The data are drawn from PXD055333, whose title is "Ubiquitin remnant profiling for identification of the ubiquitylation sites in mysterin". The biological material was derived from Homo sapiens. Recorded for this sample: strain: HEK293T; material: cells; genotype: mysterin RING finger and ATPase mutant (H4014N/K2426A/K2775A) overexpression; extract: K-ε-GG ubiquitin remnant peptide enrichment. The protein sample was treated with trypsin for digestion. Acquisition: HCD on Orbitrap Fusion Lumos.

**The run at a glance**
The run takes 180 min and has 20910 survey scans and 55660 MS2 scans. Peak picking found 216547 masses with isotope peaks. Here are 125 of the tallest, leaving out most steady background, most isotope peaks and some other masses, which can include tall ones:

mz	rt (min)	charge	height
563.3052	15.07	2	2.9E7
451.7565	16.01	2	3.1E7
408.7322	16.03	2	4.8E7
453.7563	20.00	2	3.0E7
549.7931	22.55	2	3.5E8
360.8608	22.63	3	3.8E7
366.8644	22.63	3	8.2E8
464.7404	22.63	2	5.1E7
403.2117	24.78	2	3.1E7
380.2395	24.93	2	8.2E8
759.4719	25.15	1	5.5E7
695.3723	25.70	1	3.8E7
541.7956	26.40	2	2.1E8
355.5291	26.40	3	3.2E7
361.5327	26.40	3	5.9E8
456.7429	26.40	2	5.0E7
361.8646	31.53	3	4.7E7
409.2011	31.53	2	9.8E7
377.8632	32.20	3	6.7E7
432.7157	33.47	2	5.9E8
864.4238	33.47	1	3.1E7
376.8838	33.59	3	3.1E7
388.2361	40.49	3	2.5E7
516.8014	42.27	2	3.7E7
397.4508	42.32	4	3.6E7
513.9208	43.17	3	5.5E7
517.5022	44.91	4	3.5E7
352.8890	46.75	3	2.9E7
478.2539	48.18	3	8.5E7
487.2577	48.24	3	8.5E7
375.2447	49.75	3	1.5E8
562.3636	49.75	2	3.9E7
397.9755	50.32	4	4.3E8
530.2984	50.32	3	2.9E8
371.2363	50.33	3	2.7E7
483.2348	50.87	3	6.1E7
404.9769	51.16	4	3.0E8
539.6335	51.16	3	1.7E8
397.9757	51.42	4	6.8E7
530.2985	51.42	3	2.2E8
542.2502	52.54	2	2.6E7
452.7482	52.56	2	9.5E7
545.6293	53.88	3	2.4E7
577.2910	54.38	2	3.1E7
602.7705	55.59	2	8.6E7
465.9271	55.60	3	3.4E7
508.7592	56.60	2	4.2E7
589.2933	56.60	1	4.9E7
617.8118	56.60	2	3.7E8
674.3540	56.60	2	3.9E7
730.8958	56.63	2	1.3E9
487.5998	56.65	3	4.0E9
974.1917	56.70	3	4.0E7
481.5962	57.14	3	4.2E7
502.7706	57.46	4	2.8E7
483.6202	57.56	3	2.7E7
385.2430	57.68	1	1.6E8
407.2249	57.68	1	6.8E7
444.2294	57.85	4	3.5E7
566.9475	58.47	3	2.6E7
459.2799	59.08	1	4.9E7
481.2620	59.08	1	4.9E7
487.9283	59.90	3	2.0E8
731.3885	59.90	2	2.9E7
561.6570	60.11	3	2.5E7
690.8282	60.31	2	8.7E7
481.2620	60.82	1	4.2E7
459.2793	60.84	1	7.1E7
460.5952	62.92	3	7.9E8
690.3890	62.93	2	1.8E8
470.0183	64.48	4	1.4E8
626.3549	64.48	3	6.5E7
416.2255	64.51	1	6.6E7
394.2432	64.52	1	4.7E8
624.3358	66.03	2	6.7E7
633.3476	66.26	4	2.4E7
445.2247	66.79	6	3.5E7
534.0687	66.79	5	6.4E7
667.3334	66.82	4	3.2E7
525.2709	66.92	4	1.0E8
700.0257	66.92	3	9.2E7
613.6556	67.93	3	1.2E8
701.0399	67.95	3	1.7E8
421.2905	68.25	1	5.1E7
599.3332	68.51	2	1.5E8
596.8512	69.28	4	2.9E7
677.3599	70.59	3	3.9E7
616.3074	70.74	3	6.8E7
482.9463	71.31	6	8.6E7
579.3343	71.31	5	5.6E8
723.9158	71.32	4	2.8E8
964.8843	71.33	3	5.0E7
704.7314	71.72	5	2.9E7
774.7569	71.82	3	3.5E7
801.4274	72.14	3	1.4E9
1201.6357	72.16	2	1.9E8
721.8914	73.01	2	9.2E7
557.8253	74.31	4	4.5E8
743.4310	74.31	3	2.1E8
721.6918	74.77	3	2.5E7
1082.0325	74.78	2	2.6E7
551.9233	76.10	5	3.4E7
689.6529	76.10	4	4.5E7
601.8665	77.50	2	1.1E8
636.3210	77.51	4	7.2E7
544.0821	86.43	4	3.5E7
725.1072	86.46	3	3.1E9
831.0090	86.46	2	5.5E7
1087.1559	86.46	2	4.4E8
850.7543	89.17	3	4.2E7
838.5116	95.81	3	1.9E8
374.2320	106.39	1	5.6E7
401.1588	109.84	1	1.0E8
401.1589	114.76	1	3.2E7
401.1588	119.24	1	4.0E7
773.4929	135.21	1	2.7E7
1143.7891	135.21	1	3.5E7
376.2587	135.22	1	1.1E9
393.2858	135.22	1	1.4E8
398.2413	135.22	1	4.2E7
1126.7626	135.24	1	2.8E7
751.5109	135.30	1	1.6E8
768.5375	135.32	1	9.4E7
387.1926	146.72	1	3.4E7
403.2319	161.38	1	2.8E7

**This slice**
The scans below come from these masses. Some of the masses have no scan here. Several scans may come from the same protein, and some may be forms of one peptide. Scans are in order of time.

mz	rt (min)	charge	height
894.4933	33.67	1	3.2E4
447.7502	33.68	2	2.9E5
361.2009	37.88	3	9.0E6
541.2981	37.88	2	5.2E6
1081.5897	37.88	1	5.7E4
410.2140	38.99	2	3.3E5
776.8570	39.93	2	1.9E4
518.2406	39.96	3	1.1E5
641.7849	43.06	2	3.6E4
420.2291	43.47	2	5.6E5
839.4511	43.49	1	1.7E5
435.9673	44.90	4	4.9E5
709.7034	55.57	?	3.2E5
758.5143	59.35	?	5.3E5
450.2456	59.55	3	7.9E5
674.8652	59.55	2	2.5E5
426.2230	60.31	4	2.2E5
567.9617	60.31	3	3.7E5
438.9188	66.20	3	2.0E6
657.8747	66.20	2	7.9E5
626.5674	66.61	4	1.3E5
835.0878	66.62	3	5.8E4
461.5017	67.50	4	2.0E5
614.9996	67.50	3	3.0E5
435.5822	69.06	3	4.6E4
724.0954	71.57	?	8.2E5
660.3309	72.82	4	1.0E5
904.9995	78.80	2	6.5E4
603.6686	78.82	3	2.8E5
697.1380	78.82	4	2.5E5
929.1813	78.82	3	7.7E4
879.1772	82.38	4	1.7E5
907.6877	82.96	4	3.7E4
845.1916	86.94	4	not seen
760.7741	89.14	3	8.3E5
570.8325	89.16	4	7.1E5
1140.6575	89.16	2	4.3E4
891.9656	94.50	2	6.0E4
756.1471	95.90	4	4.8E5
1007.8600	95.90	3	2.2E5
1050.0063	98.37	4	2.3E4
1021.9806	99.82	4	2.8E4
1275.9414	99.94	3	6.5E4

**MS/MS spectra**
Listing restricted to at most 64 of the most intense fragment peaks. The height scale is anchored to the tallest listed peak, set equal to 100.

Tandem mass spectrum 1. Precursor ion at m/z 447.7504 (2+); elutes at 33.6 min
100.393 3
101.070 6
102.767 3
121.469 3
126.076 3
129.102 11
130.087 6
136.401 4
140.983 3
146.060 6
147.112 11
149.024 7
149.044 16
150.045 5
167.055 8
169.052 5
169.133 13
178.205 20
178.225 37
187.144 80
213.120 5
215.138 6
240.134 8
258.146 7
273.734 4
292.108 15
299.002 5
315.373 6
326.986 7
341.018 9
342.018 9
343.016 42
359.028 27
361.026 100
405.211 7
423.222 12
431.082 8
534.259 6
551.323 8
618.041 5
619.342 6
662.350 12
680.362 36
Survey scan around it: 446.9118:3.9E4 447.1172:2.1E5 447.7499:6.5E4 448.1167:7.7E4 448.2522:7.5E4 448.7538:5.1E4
Sequences that fit: {"TIEKFEK": 0.95}
From: Elongation factor 1-alpha 1 (EEF1A1, P68104) (or a close relative)
Assignments: a2 at 187.144, y5 at 680.362, y3 at 423.222, y5-H2O at 662.350, y1 at 147.112, y1-H2O at 129.102, y3-H2O at 405.211, y2-H2O at 258.146, b5 at 619.342, b2 at 215.138, y1-NH3 at 130.087

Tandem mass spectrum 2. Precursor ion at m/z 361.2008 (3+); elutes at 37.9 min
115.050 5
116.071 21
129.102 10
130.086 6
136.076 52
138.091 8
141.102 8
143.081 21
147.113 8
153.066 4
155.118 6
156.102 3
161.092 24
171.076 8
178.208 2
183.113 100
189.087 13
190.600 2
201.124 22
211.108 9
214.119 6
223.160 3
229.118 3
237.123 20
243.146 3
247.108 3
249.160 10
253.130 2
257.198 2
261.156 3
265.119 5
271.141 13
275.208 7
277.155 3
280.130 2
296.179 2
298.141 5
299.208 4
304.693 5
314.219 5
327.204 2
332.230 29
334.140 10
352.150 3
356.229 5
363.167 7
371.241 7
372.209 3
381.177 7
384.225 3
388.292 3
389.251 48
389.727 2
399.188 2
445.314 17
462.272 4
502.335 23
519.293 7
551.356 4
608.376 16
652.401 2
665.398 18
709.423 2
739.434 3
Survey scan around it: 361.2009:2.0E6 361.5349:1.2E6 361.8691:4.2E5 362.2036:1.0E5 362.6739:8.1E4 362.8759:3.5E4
Sequences that fit: {"EVSTYIK(gg)K": 0.99}
From: Elongation factor 1-alpha 1 (EEF1A1, P68104) (or a close relative)
Assignments: immonium Y at 136.076, y2 at 389.251, y3 at 502.335, a2 at 201.124, y4 at 665.398, y1-H2O at 129.102, internal-STY-H2O at 334.140, b2-H2O at 211.108, y1 at 147.113, internal-YIK(gg) at 519.293, y2-H2O at 371.241, y1-NH3 at 130.086, b3-H2O at 298.141, internal-STY at 352.150, b2 at 229.118, b4-H2O at 399.188

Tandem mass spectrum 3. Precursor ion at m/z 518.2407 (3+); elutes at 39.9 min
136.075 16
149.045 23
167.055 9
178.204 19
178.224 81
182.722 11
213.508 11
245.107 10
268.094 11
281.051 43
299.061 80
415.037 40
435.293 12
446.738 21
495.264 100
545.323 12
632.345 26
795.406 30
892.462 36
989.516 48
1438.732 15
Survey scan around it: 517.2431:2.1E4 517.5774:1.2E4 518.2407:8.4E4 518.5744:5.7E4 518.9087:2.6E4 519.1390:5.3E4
Sequences that fit: {"MDSTEPPYSQK(gg)R": 0.90}
From: Elongation factor 1-alpha 1 (EEF1A1, P68104) (or a close relative)
Assignments: y7(2+) at 495.264, y7 at 989.516, y6 at 892.462, y5 at 795.406, y4 at 632.345, y6(2+) at 446.738, immonium Y at 136.075, y3 at 545.323

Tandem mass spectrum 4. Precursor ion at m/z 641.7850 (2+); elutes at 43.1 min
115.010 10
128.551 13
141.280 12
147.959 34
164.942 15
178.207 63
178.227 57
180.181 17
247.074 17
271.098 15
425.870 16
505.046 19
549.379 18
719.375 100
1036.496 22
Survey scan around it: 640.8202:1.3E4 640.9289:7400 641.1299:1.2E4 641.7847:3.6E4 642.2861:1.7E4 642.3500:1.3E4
Sequences that fit: {"MDSTEPPYSQK": 0.60}
From: Elongation factor 1-alpha 1 (EEF1A1, P68104) (or a close relative), if the peptide is right
Assignments: y6 at 719.375, y9 at 1036.496, b2 at 247.074

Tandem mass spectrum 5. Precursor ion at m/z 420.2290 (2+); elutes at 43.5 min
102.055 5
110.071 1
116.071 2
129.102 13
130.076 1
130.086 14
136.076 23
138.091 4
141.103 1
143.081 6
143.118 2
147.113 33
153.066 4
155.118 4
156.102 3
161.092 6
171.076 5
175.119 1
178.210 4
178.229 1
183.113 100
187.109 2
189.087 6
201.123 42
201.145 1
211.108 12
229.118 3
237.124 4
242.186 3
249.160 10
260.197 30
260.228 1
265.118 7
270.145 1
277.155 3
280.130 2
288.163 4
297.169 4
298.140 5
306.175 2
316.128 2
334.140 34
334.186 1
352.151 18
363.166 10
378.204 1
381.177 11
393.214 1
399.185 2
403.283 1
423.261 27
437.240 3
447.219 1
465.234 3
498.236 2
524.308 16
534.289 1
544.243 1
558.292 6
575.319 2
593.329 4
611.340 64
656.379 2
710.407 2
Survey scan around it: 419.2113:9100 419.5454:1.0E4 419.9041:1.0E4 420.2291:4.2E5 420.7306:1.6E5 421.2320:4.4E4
Against scan 2, the neutral mass is about 242.14 Da lighter. Recurring here: that scan's b2 and y1. Shifted by that mass: scan 2's y3 to 260.197 (y2 here), y4 to 423.261 (y3 here).
Sequences that fit: {"EVSTYIK": 0.99}
From: Elongation factor 1-alpha 1 (EEF1A1, P68104) (or a close relative)
Assignments: y5 at 611.340, a2 at 201.123, internal-STY-H2O at 334.140, y1 at 147.113, y2 at 260.197, y3 at 423.261, immonium Y at 136.076, internal-STY at 352.151, y4 at 524.308, y1-NH3 at 130.086, y1-H2O at 129.102, b2-H2O at 211.108, internal-YI-CO at 249.160, internal-TY at 265.118, internal-ST-CO at 161.092, internal-ST at 189.087, b3-H2O at 298.140, internal-ST-H2O at 171.076, a1 at 102.055, y5-H2O(2+) at 297.169, internal-TY-CO at 237.124, y5-H2O at 593.329, internal-STYI at 465.234, b2 at 229.118, y2-H2O at 242.186, internal-YI at 277.155, y6 at 710.407, b4-H2O at 399.185, internal-VS at 187.109, y5(2+) at 306.175, internal-TYI at 378.204

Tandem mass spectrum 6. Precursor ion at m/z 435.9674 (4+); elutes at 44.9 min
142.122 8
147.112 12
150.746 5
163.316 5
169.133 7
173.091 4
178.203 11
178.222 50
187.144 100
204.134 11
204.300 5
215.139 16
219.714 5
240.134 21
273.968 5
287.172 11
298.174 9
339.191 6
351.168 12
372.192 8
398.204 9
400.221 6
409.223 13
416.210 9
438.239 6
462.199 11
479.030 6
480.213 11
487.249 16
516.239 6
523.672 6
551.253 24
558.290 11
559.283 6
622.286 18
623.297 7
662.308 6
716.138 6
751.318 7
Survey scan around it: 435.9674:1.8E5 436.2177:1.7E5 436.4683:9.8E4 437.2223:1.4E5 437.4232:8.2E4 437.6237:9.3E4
Sequences that fit: {"TIEKFEK(gg)EAAEM(ox)GK": 0.60, "TIEK(gg)FEKEAAEM(ox)GK": 0.35}
The peaks do not settle the modification site.
From: Elongation factor 1-alpha 1 (EEF1A1, P68104) (or a close relative)
Assignments (best match): a2 at 187.144, y5 at 551.253, y6 at 622.286, b2 at 215.139, b7-NH3(2+) at 487.249, y1 at 147.112, y3 at 351.168, y4 at 480.213, y2 at 204.134, y6-CH4SO at 558.290, y4-H2O at 462.199, y3-CH4SO at 287.172, y4-CH4SO at 416.210, y7 at 751.318

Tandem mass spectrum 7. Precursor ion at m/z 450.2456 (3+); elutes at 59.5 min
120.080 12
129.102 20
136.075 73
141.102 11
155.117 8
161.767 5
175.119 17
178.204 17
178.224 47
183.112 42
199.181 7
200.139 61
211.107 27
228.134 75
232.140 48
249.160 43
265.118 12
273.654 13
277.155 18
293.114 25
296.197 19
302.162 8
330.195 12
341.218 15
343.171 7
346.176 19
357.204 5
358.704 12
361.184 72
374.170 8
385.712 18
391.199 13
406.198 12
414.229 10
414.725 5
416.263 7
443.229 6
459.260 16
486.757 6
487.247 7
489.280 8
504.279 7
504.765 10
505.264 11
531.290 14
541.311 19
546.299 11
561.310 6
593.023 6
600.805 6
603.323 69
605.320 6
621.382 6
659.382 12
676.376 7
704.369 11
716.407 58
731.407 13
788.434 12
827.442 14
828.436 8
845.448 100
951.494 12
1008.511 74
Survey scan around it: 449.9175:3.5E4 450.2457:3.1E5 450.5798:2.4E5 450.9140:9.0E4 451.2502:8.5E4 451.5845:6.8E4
Sequences that fit: {"LNLYELK(gg)EGR": 0.99}
From: Proteasome subunit beta type-3 (PSMB3, P49720)
Assignments: y6 at 845.448, b2 at 228.134, y7 at 1008.511, immonium Y at 136.075, y3 at 361.184, y4 at 603.323, a2 at 200.139, y5 at 716.407, y2 at 232.140, internal-LY-CO at 249.160, b2-NH3 at 211.107, internal-YE at 293.114, internal-LY at 277.155, y1 at 175.119, b3 at 341.218, y6-H2O at 827.442, internal-NLY at 391.199, internal-LYE at 406.198, y5(2+) at 358.704, internal-YE-CO at 265.118, y7(2+) M+1 at 505.264, y6-H2O(2+) at 414.229, y7(2+) at 504.765, y4(2+) at 302.162, y6-NH3 at 828.436, b4-NH3 at 487.247, b4 at 504.279, y3-H2O at 343.171, y8(2+) at 561.310

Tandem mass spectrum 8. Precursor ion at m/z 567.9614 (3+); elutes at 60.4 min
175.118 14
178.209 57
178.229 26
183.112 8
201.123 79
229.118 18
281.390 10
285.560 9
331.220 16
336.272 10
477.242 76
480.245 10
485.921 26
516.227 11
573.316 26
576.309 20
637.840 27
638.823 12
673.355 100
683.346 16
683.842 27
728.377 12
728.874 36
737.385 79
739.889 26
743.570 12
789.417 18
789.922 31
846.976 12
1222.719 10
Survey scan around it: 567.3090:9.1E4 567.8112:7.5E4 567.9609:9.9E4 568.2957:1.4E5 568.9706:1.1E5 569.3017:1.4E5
Sequences that fit: {"DLQAEALC(cam)K(gg)LDRR": 0.99}
From: BAG family molecular chaperone regulator 1 (BAG1, Q99933)
Assignments: y10(2+) at 673.355, y11(2+) at 737.385, a2 at 201.123, y11-NH3(2+) at 728.874, y9(2+) at 637.840, y8(2+) at 573.316, b2 at 229.118, y2 at 331.220, y1 at 175.118, y11-H2O(2+) at 728.377

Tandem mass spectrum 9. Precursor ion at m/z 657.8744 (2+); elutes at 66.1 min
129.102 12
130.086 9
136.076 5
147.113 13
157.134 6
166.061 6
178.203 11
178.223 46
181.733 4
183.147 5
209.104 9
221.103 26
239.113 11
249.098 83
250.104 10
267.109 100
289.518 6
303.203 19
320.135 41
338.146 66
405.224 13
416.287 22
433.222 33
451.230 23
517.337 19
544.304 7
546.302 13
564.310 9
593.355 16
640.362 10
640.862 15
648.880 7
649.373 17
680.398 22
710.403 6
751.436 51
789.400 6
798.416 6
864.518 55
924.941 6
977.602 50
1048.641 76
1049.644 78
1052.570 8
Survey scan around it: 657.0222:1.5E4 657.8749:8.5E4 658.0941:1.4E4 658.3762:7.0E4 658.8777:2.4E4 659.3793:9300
Sequences that fit: {"EHALLAYTLGVK": 0.99}
From: Elongation factor 1-alpha 1 (EEF1A1, P68104) (or a close relative)
Assignments: b2 at 267.109, b2-H2O at 249.098, y10 M+1 at 1049.644, y10 at 1048.641, b3 at 338.146, y8 at 864.518, y7 at 751.436, y9 at 977.602, b3-H2O at 320.135, b4-H2O at 433.222, b4 at 451.230, y4 at 416.287, y6 at 680.398, y5 at 517.337, y3 at 303.203, y11(2+) at 593.355, b5-H2O at 546.302, y1 at 147.113, y1-H2O at 129.102, a2 at 239.113, b5 at 564.310, internal-HA at 209.104, y1-NH3 at 130.086, b7 at 798.416, immonium Y at 136.076

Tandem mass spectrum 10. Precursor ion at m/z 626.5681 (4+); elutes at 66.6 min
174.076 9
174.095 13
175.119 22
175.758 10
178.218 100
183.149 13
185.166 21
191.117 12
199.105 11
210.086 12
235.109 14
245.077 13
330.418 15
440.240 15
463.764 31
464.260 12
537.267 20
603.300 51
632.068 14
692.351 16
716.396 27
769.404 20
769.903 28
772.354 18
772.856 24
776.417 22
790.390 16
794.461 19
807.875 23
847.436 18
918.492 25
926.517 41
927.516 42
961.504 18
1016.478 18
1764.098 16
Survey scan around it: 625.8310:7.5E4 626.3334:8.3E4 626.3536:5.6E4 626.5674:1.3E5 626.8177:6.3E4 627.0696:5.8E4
Sequences that fit: {"IVK(gg)GYTLADEEEDPLIYQHR": 0.90}
From: Serine/threonine-protein kinase mTOR (MTOR, P42345)
Assignments: y4 at 603.300, y7 M+1 at 927.516, y7 at 926.517, y7(2+) at 463.764, y12(2+) M+1 at 772.856, y13(2+) at 807.875, y1 at 175.119, a2 at 185.166, y12(2+) at 772.354, y17-NH3(2+) at 1016.478, y3 at 440.240

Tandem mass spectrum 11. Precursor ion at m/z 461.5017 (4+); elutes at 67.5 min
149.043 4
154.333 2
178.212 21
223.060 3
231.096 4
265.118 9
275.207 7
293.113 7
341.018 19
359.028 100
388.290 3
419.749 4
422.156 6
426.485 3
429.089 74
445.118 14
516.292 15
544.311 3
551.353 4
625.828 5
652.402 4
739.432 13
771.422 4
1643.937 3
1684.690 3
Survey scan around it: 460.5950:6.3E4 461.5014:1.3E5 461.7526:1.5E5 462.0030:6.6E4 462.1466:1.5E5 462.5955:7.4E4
Sequences that fit: {"YEEIVK(gg)EVSTYIKK": 0.99}
From: Elongation factor 1-alpha 1 (EEF1A1, P68104) (or a close relative)
Assignments: y6 at 739.432, a2 at 265.118, y2 at 275.207, b2 at 293.113, b3 at 422.156, y4 at 551.353, y7(2+) at 419.749, y5 at 652.402, y3 at 388.290

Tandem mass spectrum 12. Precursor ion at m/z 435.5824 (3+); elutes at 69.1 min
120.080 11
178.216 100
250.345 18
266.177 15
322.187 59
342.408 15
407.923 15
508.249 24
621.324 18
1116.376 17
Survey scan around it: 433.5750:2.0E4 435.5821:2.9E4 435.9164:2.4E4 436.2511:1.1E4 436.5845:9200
Sequences that fit: {"K(gg)LQLSLADFR": 0.90}
From: Pescadillo homolog (PES1, O00541)
Assignments: y2 at 322.187, y4 at 508.249, y5 at 621.324, immonium F at 120.080

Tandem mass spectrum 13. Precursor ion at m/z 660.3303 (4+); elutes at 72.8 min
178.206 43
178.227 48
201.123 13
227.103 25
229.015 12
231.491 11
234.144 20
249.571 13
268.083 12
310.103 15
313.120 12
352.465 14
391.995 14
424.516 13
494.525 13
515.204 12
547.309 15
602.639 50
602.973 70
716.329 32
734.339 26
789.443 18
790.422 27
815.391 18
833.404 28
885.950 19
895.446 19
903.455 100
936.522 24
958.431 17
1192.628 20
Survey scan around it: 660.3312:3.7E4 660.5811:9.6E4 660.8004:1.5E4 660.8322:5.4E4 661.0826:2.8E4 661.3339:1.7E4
Sequences that fit: {"EKEEFAVPENSSVQQFK(gg)EAISK": 0.90}
From: Ubiquilin-2 (UBQLN2, Q9UHD9)
Assignments: y15(2+) at 903.455, y15(3+) M+1 at 602.973, y15(3+) at 602.639, b6-H2O at 716.329, b7 at 833.404, y13(2+) at 790.422, b6 at 734.339, internal-PE at 227.103, y7 at 936.522, y9 at 1192.628, y2 at 234.144, b7-H2O at 815.391, y6 at 789.443, y5 at 547.309, y4-NH3(2+) at 201.123

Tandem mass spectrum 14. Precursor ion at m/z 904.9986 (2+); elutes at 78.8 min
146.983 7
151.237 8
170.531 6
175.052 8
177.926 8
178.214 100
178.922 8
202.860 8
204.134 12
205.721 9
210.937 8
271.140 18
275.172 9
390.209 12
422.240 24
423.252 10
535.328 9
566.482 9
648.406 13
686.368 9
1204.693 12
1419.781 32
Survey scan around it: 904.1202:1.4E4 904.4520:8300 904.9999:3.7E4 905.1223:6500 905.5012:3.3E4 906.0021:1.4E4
Sequences that fit: {"FK(gg)SQTDQLVLIFAGK": 0.99}
From: Ubiquilin-2 (UBQLN2, Q9UHD9)
Assignments: y13 at 1419.781, y4 at 422.240, y6 at 648.406, y11 at 1204.693, y2 at 204.134, b2 at 390.209, y3 at 275.172, y5 at 535.328

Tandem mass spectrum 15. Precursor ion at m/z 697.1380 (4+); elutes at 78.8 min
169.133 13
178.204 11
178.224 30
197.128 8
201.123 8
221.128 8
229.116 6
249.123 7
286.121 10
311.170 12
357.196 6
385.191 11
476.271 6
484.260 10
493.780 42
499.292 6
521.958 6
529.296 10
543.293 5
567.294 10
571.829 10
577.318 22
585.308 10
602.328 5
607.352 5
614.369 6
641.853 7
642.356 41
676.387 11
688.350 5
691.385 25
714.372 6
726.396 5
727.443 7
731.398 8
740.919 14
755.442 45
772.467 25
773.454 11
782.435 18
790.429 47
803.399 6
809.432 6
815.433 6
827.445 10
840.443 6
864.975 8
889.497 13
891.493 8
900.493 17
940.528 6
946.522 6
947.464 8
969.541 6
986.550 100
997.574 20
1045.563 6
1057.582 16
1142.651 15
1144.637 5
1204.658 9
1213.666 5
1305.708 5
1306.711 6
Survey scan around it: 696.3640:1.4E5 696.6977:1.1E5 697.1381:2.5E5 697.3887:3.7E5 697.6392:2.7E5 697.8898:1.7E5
Sequences that fit: {"RVETGVLK(gg)PGMVVTFAPVNVTTEVK": 0.99}
From: Elongation factor 1-alpha 1 (EEF1A1, P68104) (or a close relative)
Assignments: y9 at 986.550, y7 at 790.429, b7 at 755.442, y9(2+) at 493.780, b6 at 642.356, b12(2+) at 691.385, y5 at 577.318, b8 at 997.574, b14-H2O(2+) at 782.435, b16(2+) at 900.493, y10 at 1057.582, b13(2+) at 740.919, y8 at 889.497, internal-PV-CO at 169.133, internal-PVN at 311.170, internal-PGMV at 385.191, y6 at 676.387, internal-PGMVV at 484.260, y10(2+) at 529.296, internal-PGM at 286.121, internal-PGMVVT at 585.308, y11 at 1204.658, internal-PV at 197.128, b16-H2O(2+) at 891.493, internal-VT at 201.123, b15(2+) at 864.975, internal-TF-CO at 221.128, a7 at 727.443, b11(2+) at 641.853, internal-TF at 249.123, b8(2+) at 499.292, internal-VE at 229.116, y4 at 476.271, y15-NH3(2+) at 809.432, y24-NH3(2+) at 1306.711, b5 at 543.293, y12 at 1305.708

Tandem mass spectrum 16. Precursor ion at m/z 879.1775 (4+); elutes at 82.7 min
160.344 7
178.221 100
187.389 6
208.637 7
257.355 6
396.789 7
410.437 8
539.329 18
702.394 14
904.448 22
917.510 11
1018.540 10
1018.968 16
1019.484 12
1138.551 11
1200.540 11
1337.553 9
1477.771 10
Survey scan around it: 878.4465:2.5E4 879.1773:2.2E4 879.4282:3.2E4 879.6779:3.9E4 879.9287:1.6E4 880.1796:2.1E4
Sequences that fit: {"FLK(gg)SGDAAIVDM(ox)VPGKPMC(cam)VESFSDYPPLGR": 0.55}
From: Elongation factor 1-alpha 1 (EEF1A1, P68104) (or a close relative), if the peptide is right
Assignments: b8 at 904.448, y5 at 539.329, y18(2+) at 1018.968, y6 at 702.394, y10 at 1138.551

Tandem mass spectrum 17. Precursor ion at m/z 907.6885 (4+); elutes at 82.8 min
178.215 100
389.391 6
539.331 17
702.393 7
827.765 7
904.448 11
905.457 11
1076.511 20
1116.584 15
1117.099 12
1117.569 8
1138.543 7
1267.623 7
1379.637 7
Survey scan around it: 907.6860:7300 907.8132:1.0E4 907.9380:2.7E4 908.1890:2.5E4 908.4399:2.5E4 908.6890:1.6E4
Sequences that fit: {"FLK(gg)SGDAAIVDMVPGK(gg)PM(ox)C(cam)VESFSDYPPLGR": 0.15, "FLK(gg)SGDAAIVDM(ox)VPGK(gg)PMC(cam)VESFSDYPPLGR": 0.10}
The peaks do not settle the modification site.
From: Elongation factor 1-alpha 1 (EEF1A1, P68104) (or a close relative), if the peptide is right
Assignments (best match): y5 at 539.331, b10 at 1116.584, b8 M+1 at 905.457, b8 at 904.448, y10 at 1138.543, y6 at 702.393

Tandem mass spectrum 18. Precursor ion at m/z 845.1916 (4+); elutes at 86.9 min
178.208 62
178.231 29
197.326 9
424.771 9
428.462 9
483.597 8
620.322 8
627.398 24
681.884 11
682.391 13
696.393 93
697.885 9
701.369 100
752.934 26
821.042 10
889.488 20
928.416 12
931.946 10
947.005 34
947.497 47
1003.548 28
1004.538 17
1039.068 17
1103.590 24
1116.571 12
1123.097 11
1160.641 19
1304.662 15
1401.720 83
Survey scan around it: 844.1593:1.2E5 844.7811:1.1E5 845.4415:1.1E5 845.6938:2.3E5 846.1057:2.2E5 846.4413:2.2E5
Sequences that fit: {"K(gg)DGNASGTTLLEALDC(cam)ILPPTRPTDK(gg)PLR": 0.35}
From: Elongation factor 1-alpha 1 (EEF1A1, P68104) (or a close relative), if the peptide is right
Assignments: y11(2+) at 696.393, y15(2+) at 947.005, y16(2+) at 1003.548, y12(2+) at 752.934, y18(2+) at 1103.590, y4 at 627.398, y14(2+) at 889.488, y17(2+) at 1039.068, b9-H2O at 928.416

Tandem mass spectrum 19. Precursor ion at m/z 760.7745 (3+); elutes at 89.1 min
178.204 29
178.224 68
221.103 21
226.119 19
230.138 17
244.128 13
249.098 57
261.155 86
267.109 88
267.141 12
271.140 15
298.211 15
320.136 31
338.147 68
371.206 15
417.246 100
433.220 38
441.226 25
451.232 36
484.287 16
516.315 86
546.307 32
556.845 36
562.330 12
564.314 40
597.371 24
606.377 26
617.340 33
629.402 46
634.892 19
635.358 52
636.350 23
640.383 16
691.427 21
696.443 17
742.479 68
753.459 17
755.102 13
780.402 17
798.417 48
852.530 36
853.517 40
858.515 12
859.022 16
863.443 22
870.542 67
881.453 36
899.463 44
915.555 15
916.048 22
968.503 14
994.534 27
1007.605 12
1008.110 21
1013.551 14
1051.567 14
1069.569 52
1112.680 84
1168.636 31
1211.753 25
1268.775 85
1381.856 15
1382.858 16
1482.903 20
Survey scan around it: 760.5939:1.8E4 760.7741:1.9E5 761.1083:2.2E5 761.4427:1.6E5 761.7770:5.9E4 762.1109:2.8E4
Compared with scan 9, the neutral mass is about 965.57 Da heavier. The peaks in common include that scan's b2, b3, b4, b5 and b7. Shifted by that mass: scan 9's y1 to 1112.680 (y9 here), y3 to 1268.775 (y11 here), y4 to 1381.856 (y12 here), y5 to 1482.903 (y13 here).
Sequences that fit: {"EHALLAYTLGVK(gg)QLIVGVNK": 0.99}
From: Elongation factor 1-alpha 1 (EEF1A1, P68104) (or a close relative)
Assignments: y4 at 417.246, b2 at 267.109, y5 at 516.315, y2 at 261.155, y11 at 1268.775, y9 at 1112.680, b3 at 338.147, y7 at 742.479, y8 at 870.542, b2-H2O at 249.098, b10 at 1069.569, b6 at 635.358, b7 at 798.417, y6 at 629.402, b8 at 899.463, y8-NH3 at 853.517, b5 at 564.314, b4-H2O at 433.220, b4 at 451.232, b8-H2O at 881.453, y9(2+) at 556.845, b6-H2O at 617.340, b5-H2O at 546.307, b3-H2O at 320.136, b11 at 1168.636, b9-H2O at 994.534, y10(2+) at 606.377, y10 at 1211.753, b8-H2O(2+) at 441.226, internal-K(gg)QLI at 597.371, y18(2+) M+1 at 1008.110, y12(2+) at 691.427, y13 at 1482.903, b4(2+) at 226.119, y11(2+) at 634.892, b7-H2O at 780.402, internal-K(gg)QL at 484.287, y12 M+1 at 1382.858, internal-K(gg)Q at 371.206, y12 at 1381.856, y16(2+) at 915.555, internal-ALL at 298.211, internal-GVN at 271.140, b10-H2O at 1051.567, y2-NH3 at 244.128, parent-NH3(3+) at 755.102, y18(2+) at 1007.605

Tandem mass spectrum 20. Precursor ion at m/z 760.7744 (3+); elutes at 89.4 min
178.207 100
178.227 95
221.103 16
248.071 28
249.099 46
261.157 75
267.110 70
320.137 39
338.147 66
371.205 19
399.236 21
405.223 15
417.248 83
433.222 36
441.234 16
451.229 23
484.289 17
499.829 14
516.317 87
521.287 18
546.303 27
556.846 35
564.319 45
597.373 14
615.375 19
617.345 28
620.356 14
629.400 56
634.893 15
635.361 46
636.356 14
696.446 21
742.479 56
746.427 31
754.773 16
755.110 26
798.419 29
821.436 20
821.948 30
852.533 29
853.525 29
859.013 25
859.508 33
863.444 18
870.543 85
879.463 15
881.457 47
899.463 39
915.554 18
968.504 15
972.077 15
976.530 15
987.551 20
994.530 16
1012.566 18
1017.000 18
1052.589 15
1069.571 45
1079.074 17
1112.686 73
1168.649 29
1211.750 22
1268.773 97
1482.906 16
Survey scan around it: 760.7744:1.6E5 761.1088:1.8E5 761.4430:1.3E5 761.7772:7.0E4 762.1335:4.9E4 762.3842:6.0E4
Same precursor as scan 19 and at about the same time. Shared peaks include scan 19's y8, y9, y9(2+), y10, y11, y11(2+), y13 and y16(2+).
Sequences that fit: {"EHALLAYTLGVK(gg)QLIVGVNK": 0.99}
From: Elongation factor 1-alpha 1 (EEF1A1, P68104) (or a close relative)
Assignments: y11 at 1268.773, y5 at 516.317, y8 at 870.543, y4 at 417.248, y2 at 261.157, y9 at 1112.686, b2 at 267.110, b3 at 338.147, y7 at 742.479, y6 at 629.400, b8-H2O at 881.457, b2-H2O at 249.099, b6 at 635.361, b10 at 1069.571, b5 at 564.319, b8 at 899.463, b3-H2O at 320.137, b4-H2O at 433.222, y9(2+) at 556.846, y15(2+) M+1 at 859.508, b11 at 1168.649, y8-NH3 at 853.525, b7 at 798.419, b6-H2O at 617.345, b5-H2O at 546.303, parent-NH3(3+) at 755.110, y15(2+) at 859.013, b4 at 451.229, y10 at 1211.750, y4-H2O at 399.236, internal-K(gg)Q at 371.205, b9 at 1012.566, y16(2+) at 915.554, internal-K(gg)QL at 484.289, b8-H2O(2+) at 441.234, parent-H2O(3+) at 754.773, b9-H2O at 994.530, y13 at 1482.906, y11(2+) at 634.893, internal-K(gg)QLI at 597.373

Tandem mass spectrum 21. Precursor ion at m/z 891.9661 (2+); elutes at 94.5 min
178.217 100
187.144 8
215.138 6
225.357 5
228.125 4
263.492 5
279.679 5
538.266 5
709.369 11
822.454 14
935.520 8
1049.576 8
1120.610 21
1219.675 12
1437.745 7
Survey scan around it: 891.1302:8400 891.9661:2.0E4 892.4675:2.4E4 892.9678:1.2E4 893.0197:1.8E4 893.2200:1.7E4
Sequences that fit: {"TLMSMVANLLYEK(gg)R": 0.99}
From: Proteasome subunit beta type-3 (PSMB3, P49720)
Assignments: y8 at 1120.610, y5 at 822.454, y9 at 1219.675, y4 at 709.369, a2 at 187.144, y6 at 935.520, y7 at 1049.576, y11 at 1437.745, b2 at 215.138

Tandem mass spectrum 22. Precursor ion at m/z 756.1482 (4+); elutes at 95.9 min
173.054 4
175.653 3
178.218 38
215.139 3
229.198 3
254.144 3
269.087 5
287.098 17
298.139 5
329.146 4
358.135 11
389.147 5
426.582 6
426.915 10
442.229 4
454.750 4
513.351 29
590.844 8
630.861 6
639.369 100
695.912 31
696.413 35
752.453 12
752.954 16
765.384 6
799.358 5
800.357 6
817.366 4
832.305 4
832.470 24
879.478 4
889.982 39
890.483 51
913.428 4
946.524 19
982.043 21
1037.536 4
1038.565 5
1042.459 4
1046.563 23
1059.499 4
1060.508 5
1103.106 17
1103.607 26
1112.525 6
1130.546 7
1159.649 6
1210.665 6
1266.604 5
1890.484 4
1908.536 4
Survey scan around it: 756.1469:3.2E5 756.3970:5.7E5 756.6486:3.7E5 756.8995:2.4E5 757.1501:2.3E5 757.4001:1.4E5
Sequences that fit: {"DGNASGTTLLEALDC(cam)ILPPTRPTDKPLR": 0.99}
From: Elongation factor 1-alpha 1 (EEF1A1, P68104) (or a close relative)
Assignments: y11(2+) at 639.369, y15(2+) M+1 at 890.483, y15(2+) at 889.982, y12(2+) M+1 at 696.413, y12(2+) at 695.912, y4 at 513.351, y19(2+) M+1 at 1103.607, y14(2+) at 832.470, y18(2+) at 1046.563, y17(2+) at 982.043, y16(2+) at 946.524, b3 at 287.098, y19(2+) at 1103.106, y13(2+) M+1 at 752.954, y13(2+) at 752.453, b4 at 358.135, y10(2+) at 590.844, y11-NH3(2+) at 630.861, y11(3+) at 426.582, y20(2+) at 1159.649, b12-H2O at 1112.525, b9-H2O at 799.358, b3-H2O at 269.087, b11 M+1 at 1060.508, internal-LDC(cam) at 389.147, b10-NH3 at 913.428, b11-NH3 at 1042.459, b2 at 173.054, internal-PTDK at 442.229, b11 at 1059.499, b9 at 817.366, internal-TL at 215.139

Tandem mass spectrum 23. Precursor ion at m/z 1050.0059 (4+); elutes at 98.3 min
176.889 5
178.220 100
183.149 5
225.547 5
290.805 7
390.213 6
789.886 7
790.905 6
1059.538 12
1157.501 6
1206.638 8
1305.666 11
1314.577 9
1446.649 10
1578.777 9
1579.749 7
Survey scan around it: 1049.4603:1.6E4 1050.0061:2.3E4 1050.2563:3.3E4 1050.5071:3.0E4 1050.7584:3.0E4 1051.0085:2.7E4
Sequences that fit: {"KIGYNPDTVAFVPISGWNGDNMLEPSANM(ox)PWFK(gg)GWK": 0.50, "KIGYNPDTVAFVPISGWNGDNM(ox)LEPSANMPWFK(gg)GWK": 0.05}
The peaks do not settle the modification site.
From: Elongation factor 1-alpha 1 (EEF1A1, P68104) (or a close relative), if the peptide is right
Assignments (best match): b10 at 1059.538, b12 at 1305.666, y24(2+) at 1446.649, y12 at 1578.777, b11 at 1206.638, y12(2+) at 789.886, y3 at 390.213

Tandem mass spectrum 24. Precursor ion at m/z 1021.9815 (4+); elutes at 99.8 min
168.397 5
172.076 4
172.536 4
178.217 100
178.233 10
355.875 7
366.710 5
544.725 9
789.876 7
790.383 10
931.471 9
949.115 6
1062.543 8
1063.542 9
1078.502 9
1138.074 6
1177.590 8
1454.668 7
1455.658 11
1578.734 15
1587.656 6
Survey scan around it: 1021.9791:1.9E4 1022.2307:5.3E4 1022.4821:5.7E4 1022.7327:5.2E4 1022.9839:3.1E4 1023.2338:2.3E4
Sequences that fit: {"IGYNPDTVAFVPISGWNGDNM(ox)LEPSANM(ox)PWFK(gg)GWK": 0.55}
From: Elongation factor 1-alpha 1 (EEF1A1, P68104) (or a close relative), if the peptide is right
Assignments: y12 at 1578.734, y12(2+) M+1 at 790.383, y7 M+1 at 1063.542, b10 at 1078.502, y7 at 1062.543, b11 at 1177.590, y24(2+) at 1454.668, y12(2+) at 789.876

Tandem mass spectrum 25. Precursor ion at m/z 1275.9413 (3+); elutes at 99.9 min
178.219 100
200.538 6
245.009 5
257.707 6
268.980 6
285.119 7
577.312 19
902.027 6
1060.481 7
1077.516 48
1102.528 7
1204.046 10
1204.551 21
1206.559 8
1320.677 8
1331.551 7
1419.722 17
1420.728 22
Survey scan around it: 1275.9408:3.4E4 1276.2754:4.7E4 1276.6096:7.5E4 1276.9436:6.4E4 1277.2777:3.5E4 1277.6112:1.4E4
Sequences that fit: {"K(gg)IGYNPDTVAFVPISGWNGDNM(ox)LEPSANMPWFK": 0.60}
From: Elongation factor 1-alpha 1 (EEF1A1, P68104) (or a close relative), if the peptide is right
Assignments: y9 at 1077.516, b12 M+1 at 1420.728, y21(2+) M+1 at 1204.551, y4 at 577.312, b12 at 1419.722, y21(2+) at 1204.046, y10 at 1206.559, y9-NH3 at 1060.481

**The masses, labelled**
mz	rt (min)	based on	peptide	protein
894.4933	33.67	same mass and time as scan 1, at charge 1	TIEKFEK	EEF1A1 (or a close relative)
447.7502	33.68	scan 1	TIEKFEK	EEF1A1 (or a close relative)
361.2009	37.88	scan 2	EVSTYIK(gg)K	EEF1A1 (or a close relative)
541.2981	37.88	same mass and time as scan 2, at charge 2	EVSTYIK(gg)K	EEF1A1 (or a close relative)
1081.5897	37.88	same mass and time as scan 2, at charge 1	EVSTYIK(gg)K	EEF1A1 (or a close relative)
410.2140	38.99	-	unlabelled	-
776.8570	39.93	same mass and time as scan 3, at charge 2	MDSTEPPYSQK(gg)R	EEF1A1 (or a close relative)
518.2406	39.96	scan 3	MDSTEPPYSQK(gg)R	EEF1A1 (or a close relative)
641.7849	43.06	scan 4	MDSTEPPYSQK (uncertain)	EEF1A1 (or a close relative), if the peptide is right
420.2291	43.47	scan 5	EVSTYIK	EEF1A1 (or a close relative)
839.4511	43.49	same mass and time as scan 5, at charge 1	EVSTYIK	EEF1A1 (or a close relative)
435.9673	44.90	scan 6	TIEKFEK(gg)EAAEM(ox)GK (site uncertain)	EEF1A1 (or a close relative)
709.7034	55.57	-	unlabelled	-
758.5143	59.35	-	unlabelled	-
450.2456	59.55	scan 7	LNLYELK(gg)EGR	PSMB3
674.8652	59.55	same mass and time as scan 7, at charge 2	LNLYELK(gg)EGR	PSMB3
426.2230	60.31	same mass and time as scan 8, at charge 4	DLQAEALC(cam)K(gg)LDRR	BAG1
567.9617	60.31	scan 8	DLQAEALC(cam)K(gg)LDRR	BAG1
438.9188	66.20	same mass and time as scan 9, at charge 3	EHALLAYTLGVK	EEF1A1 (or a close relative)
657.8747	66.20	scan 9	EHALLAYTLGVK	EEF1A1 (or a close relative)
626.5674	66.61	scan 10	IVK(gg)GYTLADEEEDPLIYQHR	MTOR
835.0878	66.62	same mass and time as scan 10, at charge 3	IVK(gg)GYTLADEEEDPLIYQHR	MTOR
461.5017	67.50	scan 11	YEEIVK(gg)EVSTYIKK	EEF1A1 (or a close relative)
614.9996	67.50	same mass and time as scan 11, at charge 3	YEEIVK(gg)EVSTYIKK	EEF1A1 (or a close relative)
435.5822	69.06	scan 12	K(gg)LQLSLADFR	PES1
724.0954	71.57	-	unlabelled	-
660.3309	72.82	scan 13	EKEEFAVPENSSVQQFK(gg)EAISK	UBQLN2
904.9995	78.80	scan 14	FK(gg)SQTDQLVLIFAGK	UBQLN2
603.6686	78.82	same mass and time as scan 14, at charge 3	FK(gg)SQTDQLVLIFAGK	UBQLN2
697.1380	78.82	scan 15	RVETGVLK(gg)PGMVVTFAPVNVTTEVK	EEF1A1 (or a close relative)
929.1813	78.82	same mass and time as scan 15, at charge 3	RVETGVLK(gg)PGMVVTFAPVNVTTEVK	EEF1A1 (or a close relative)
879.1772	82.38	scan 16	FLK(gg)SGDAAIVDM(ox)VPGKPMC(cam)VESFSDYPPLGR (uncertain)	EEF1A1 (or a close relative), if the peptide is right
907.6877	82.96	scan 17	FLK(gg)SGDAAIVDMVPGK(gg)PM(ox)C(cam)VESFSDYPPLGR (only a guess)	EEF1A1 (or a close relative), if the peptide is right
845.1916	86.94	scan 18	K(gg)DGNASGTTLLEALDC(cam)ILPPTRPTDK(gg)PLR (only a guess)	EEF1A1 (or a close relative), if the peptide is right
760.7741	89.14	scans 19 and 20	EHALLAYTLGVK(gg)QLIVGVNK	EEF1A1 (or a close relative)
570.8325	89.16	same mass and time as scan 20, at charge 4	EHALLAYTLGVK(gg)QLIVGVNK	EEF1A1 (or a close relative)
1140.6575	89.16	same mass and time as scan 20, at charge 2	EHALLAYTLGVK(gg)QLIVGVNK	EEF1A1 (or a close relative)
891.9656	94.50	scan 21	TLMSMVANLLYEK(gg)R	PSMB3
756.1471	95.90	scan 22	DGNASGTTLLEALDC(cam)ILPPTRPTDKPLR	EEF1A1 (or a close relative)
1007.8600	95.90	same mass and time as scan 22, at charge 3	DGNASGTTLLEALDC(cam)ILPPTRPTDKPLR	EEF1A1 (or a close relative)
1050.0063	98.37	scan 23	KIGYNPDTVAFVPISGWNGDNMLEPSANM(ox)PWFK(gg)GWK (uncertain)	EEF1A1 (or a close relative), if the peptide is right
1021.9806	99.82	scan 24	IGYNPDTVAFVPISGWNGDNM(ox)LEPSANM(ox)PWFK(gg)GWK (uncertain)	EEF1A1 (or a close relative), if the peptide is right
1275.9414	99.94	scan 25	K(gg)IGYNPDTVAFVPISGWNGDNM(ox)LEPSANMPWFK (uncertain)	EEF1A1 (or a close relative), if the peptide is right

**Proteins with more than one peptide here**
- Scans 1, 2, 3, 5, 6, 9, 11, 15, 19, 20 and 22: 10 peptides of Elongation factor 1-alpha 1 (EEF1A1, P68104). These scans cover residues 38-51, 135-180, 220-247 and 266-290 of its 462 residues. Each could also come from a close relative. Scans 4, 16, 17, 18, 23, 24 and 25 may belong here too.
- Scans 7 and 21: 2 peptides of Proteasome subunit beta type-3 (PSMB3, P49720). These scans cover residues 71-80 and 86-99 of its 205 residues.
- Scans 13 and 14: 2 peptides of Ubiquilin-2 (UBQLN2, Q9UHD9). These scans cover residues 42-63 and 65-79 of its 624 residues.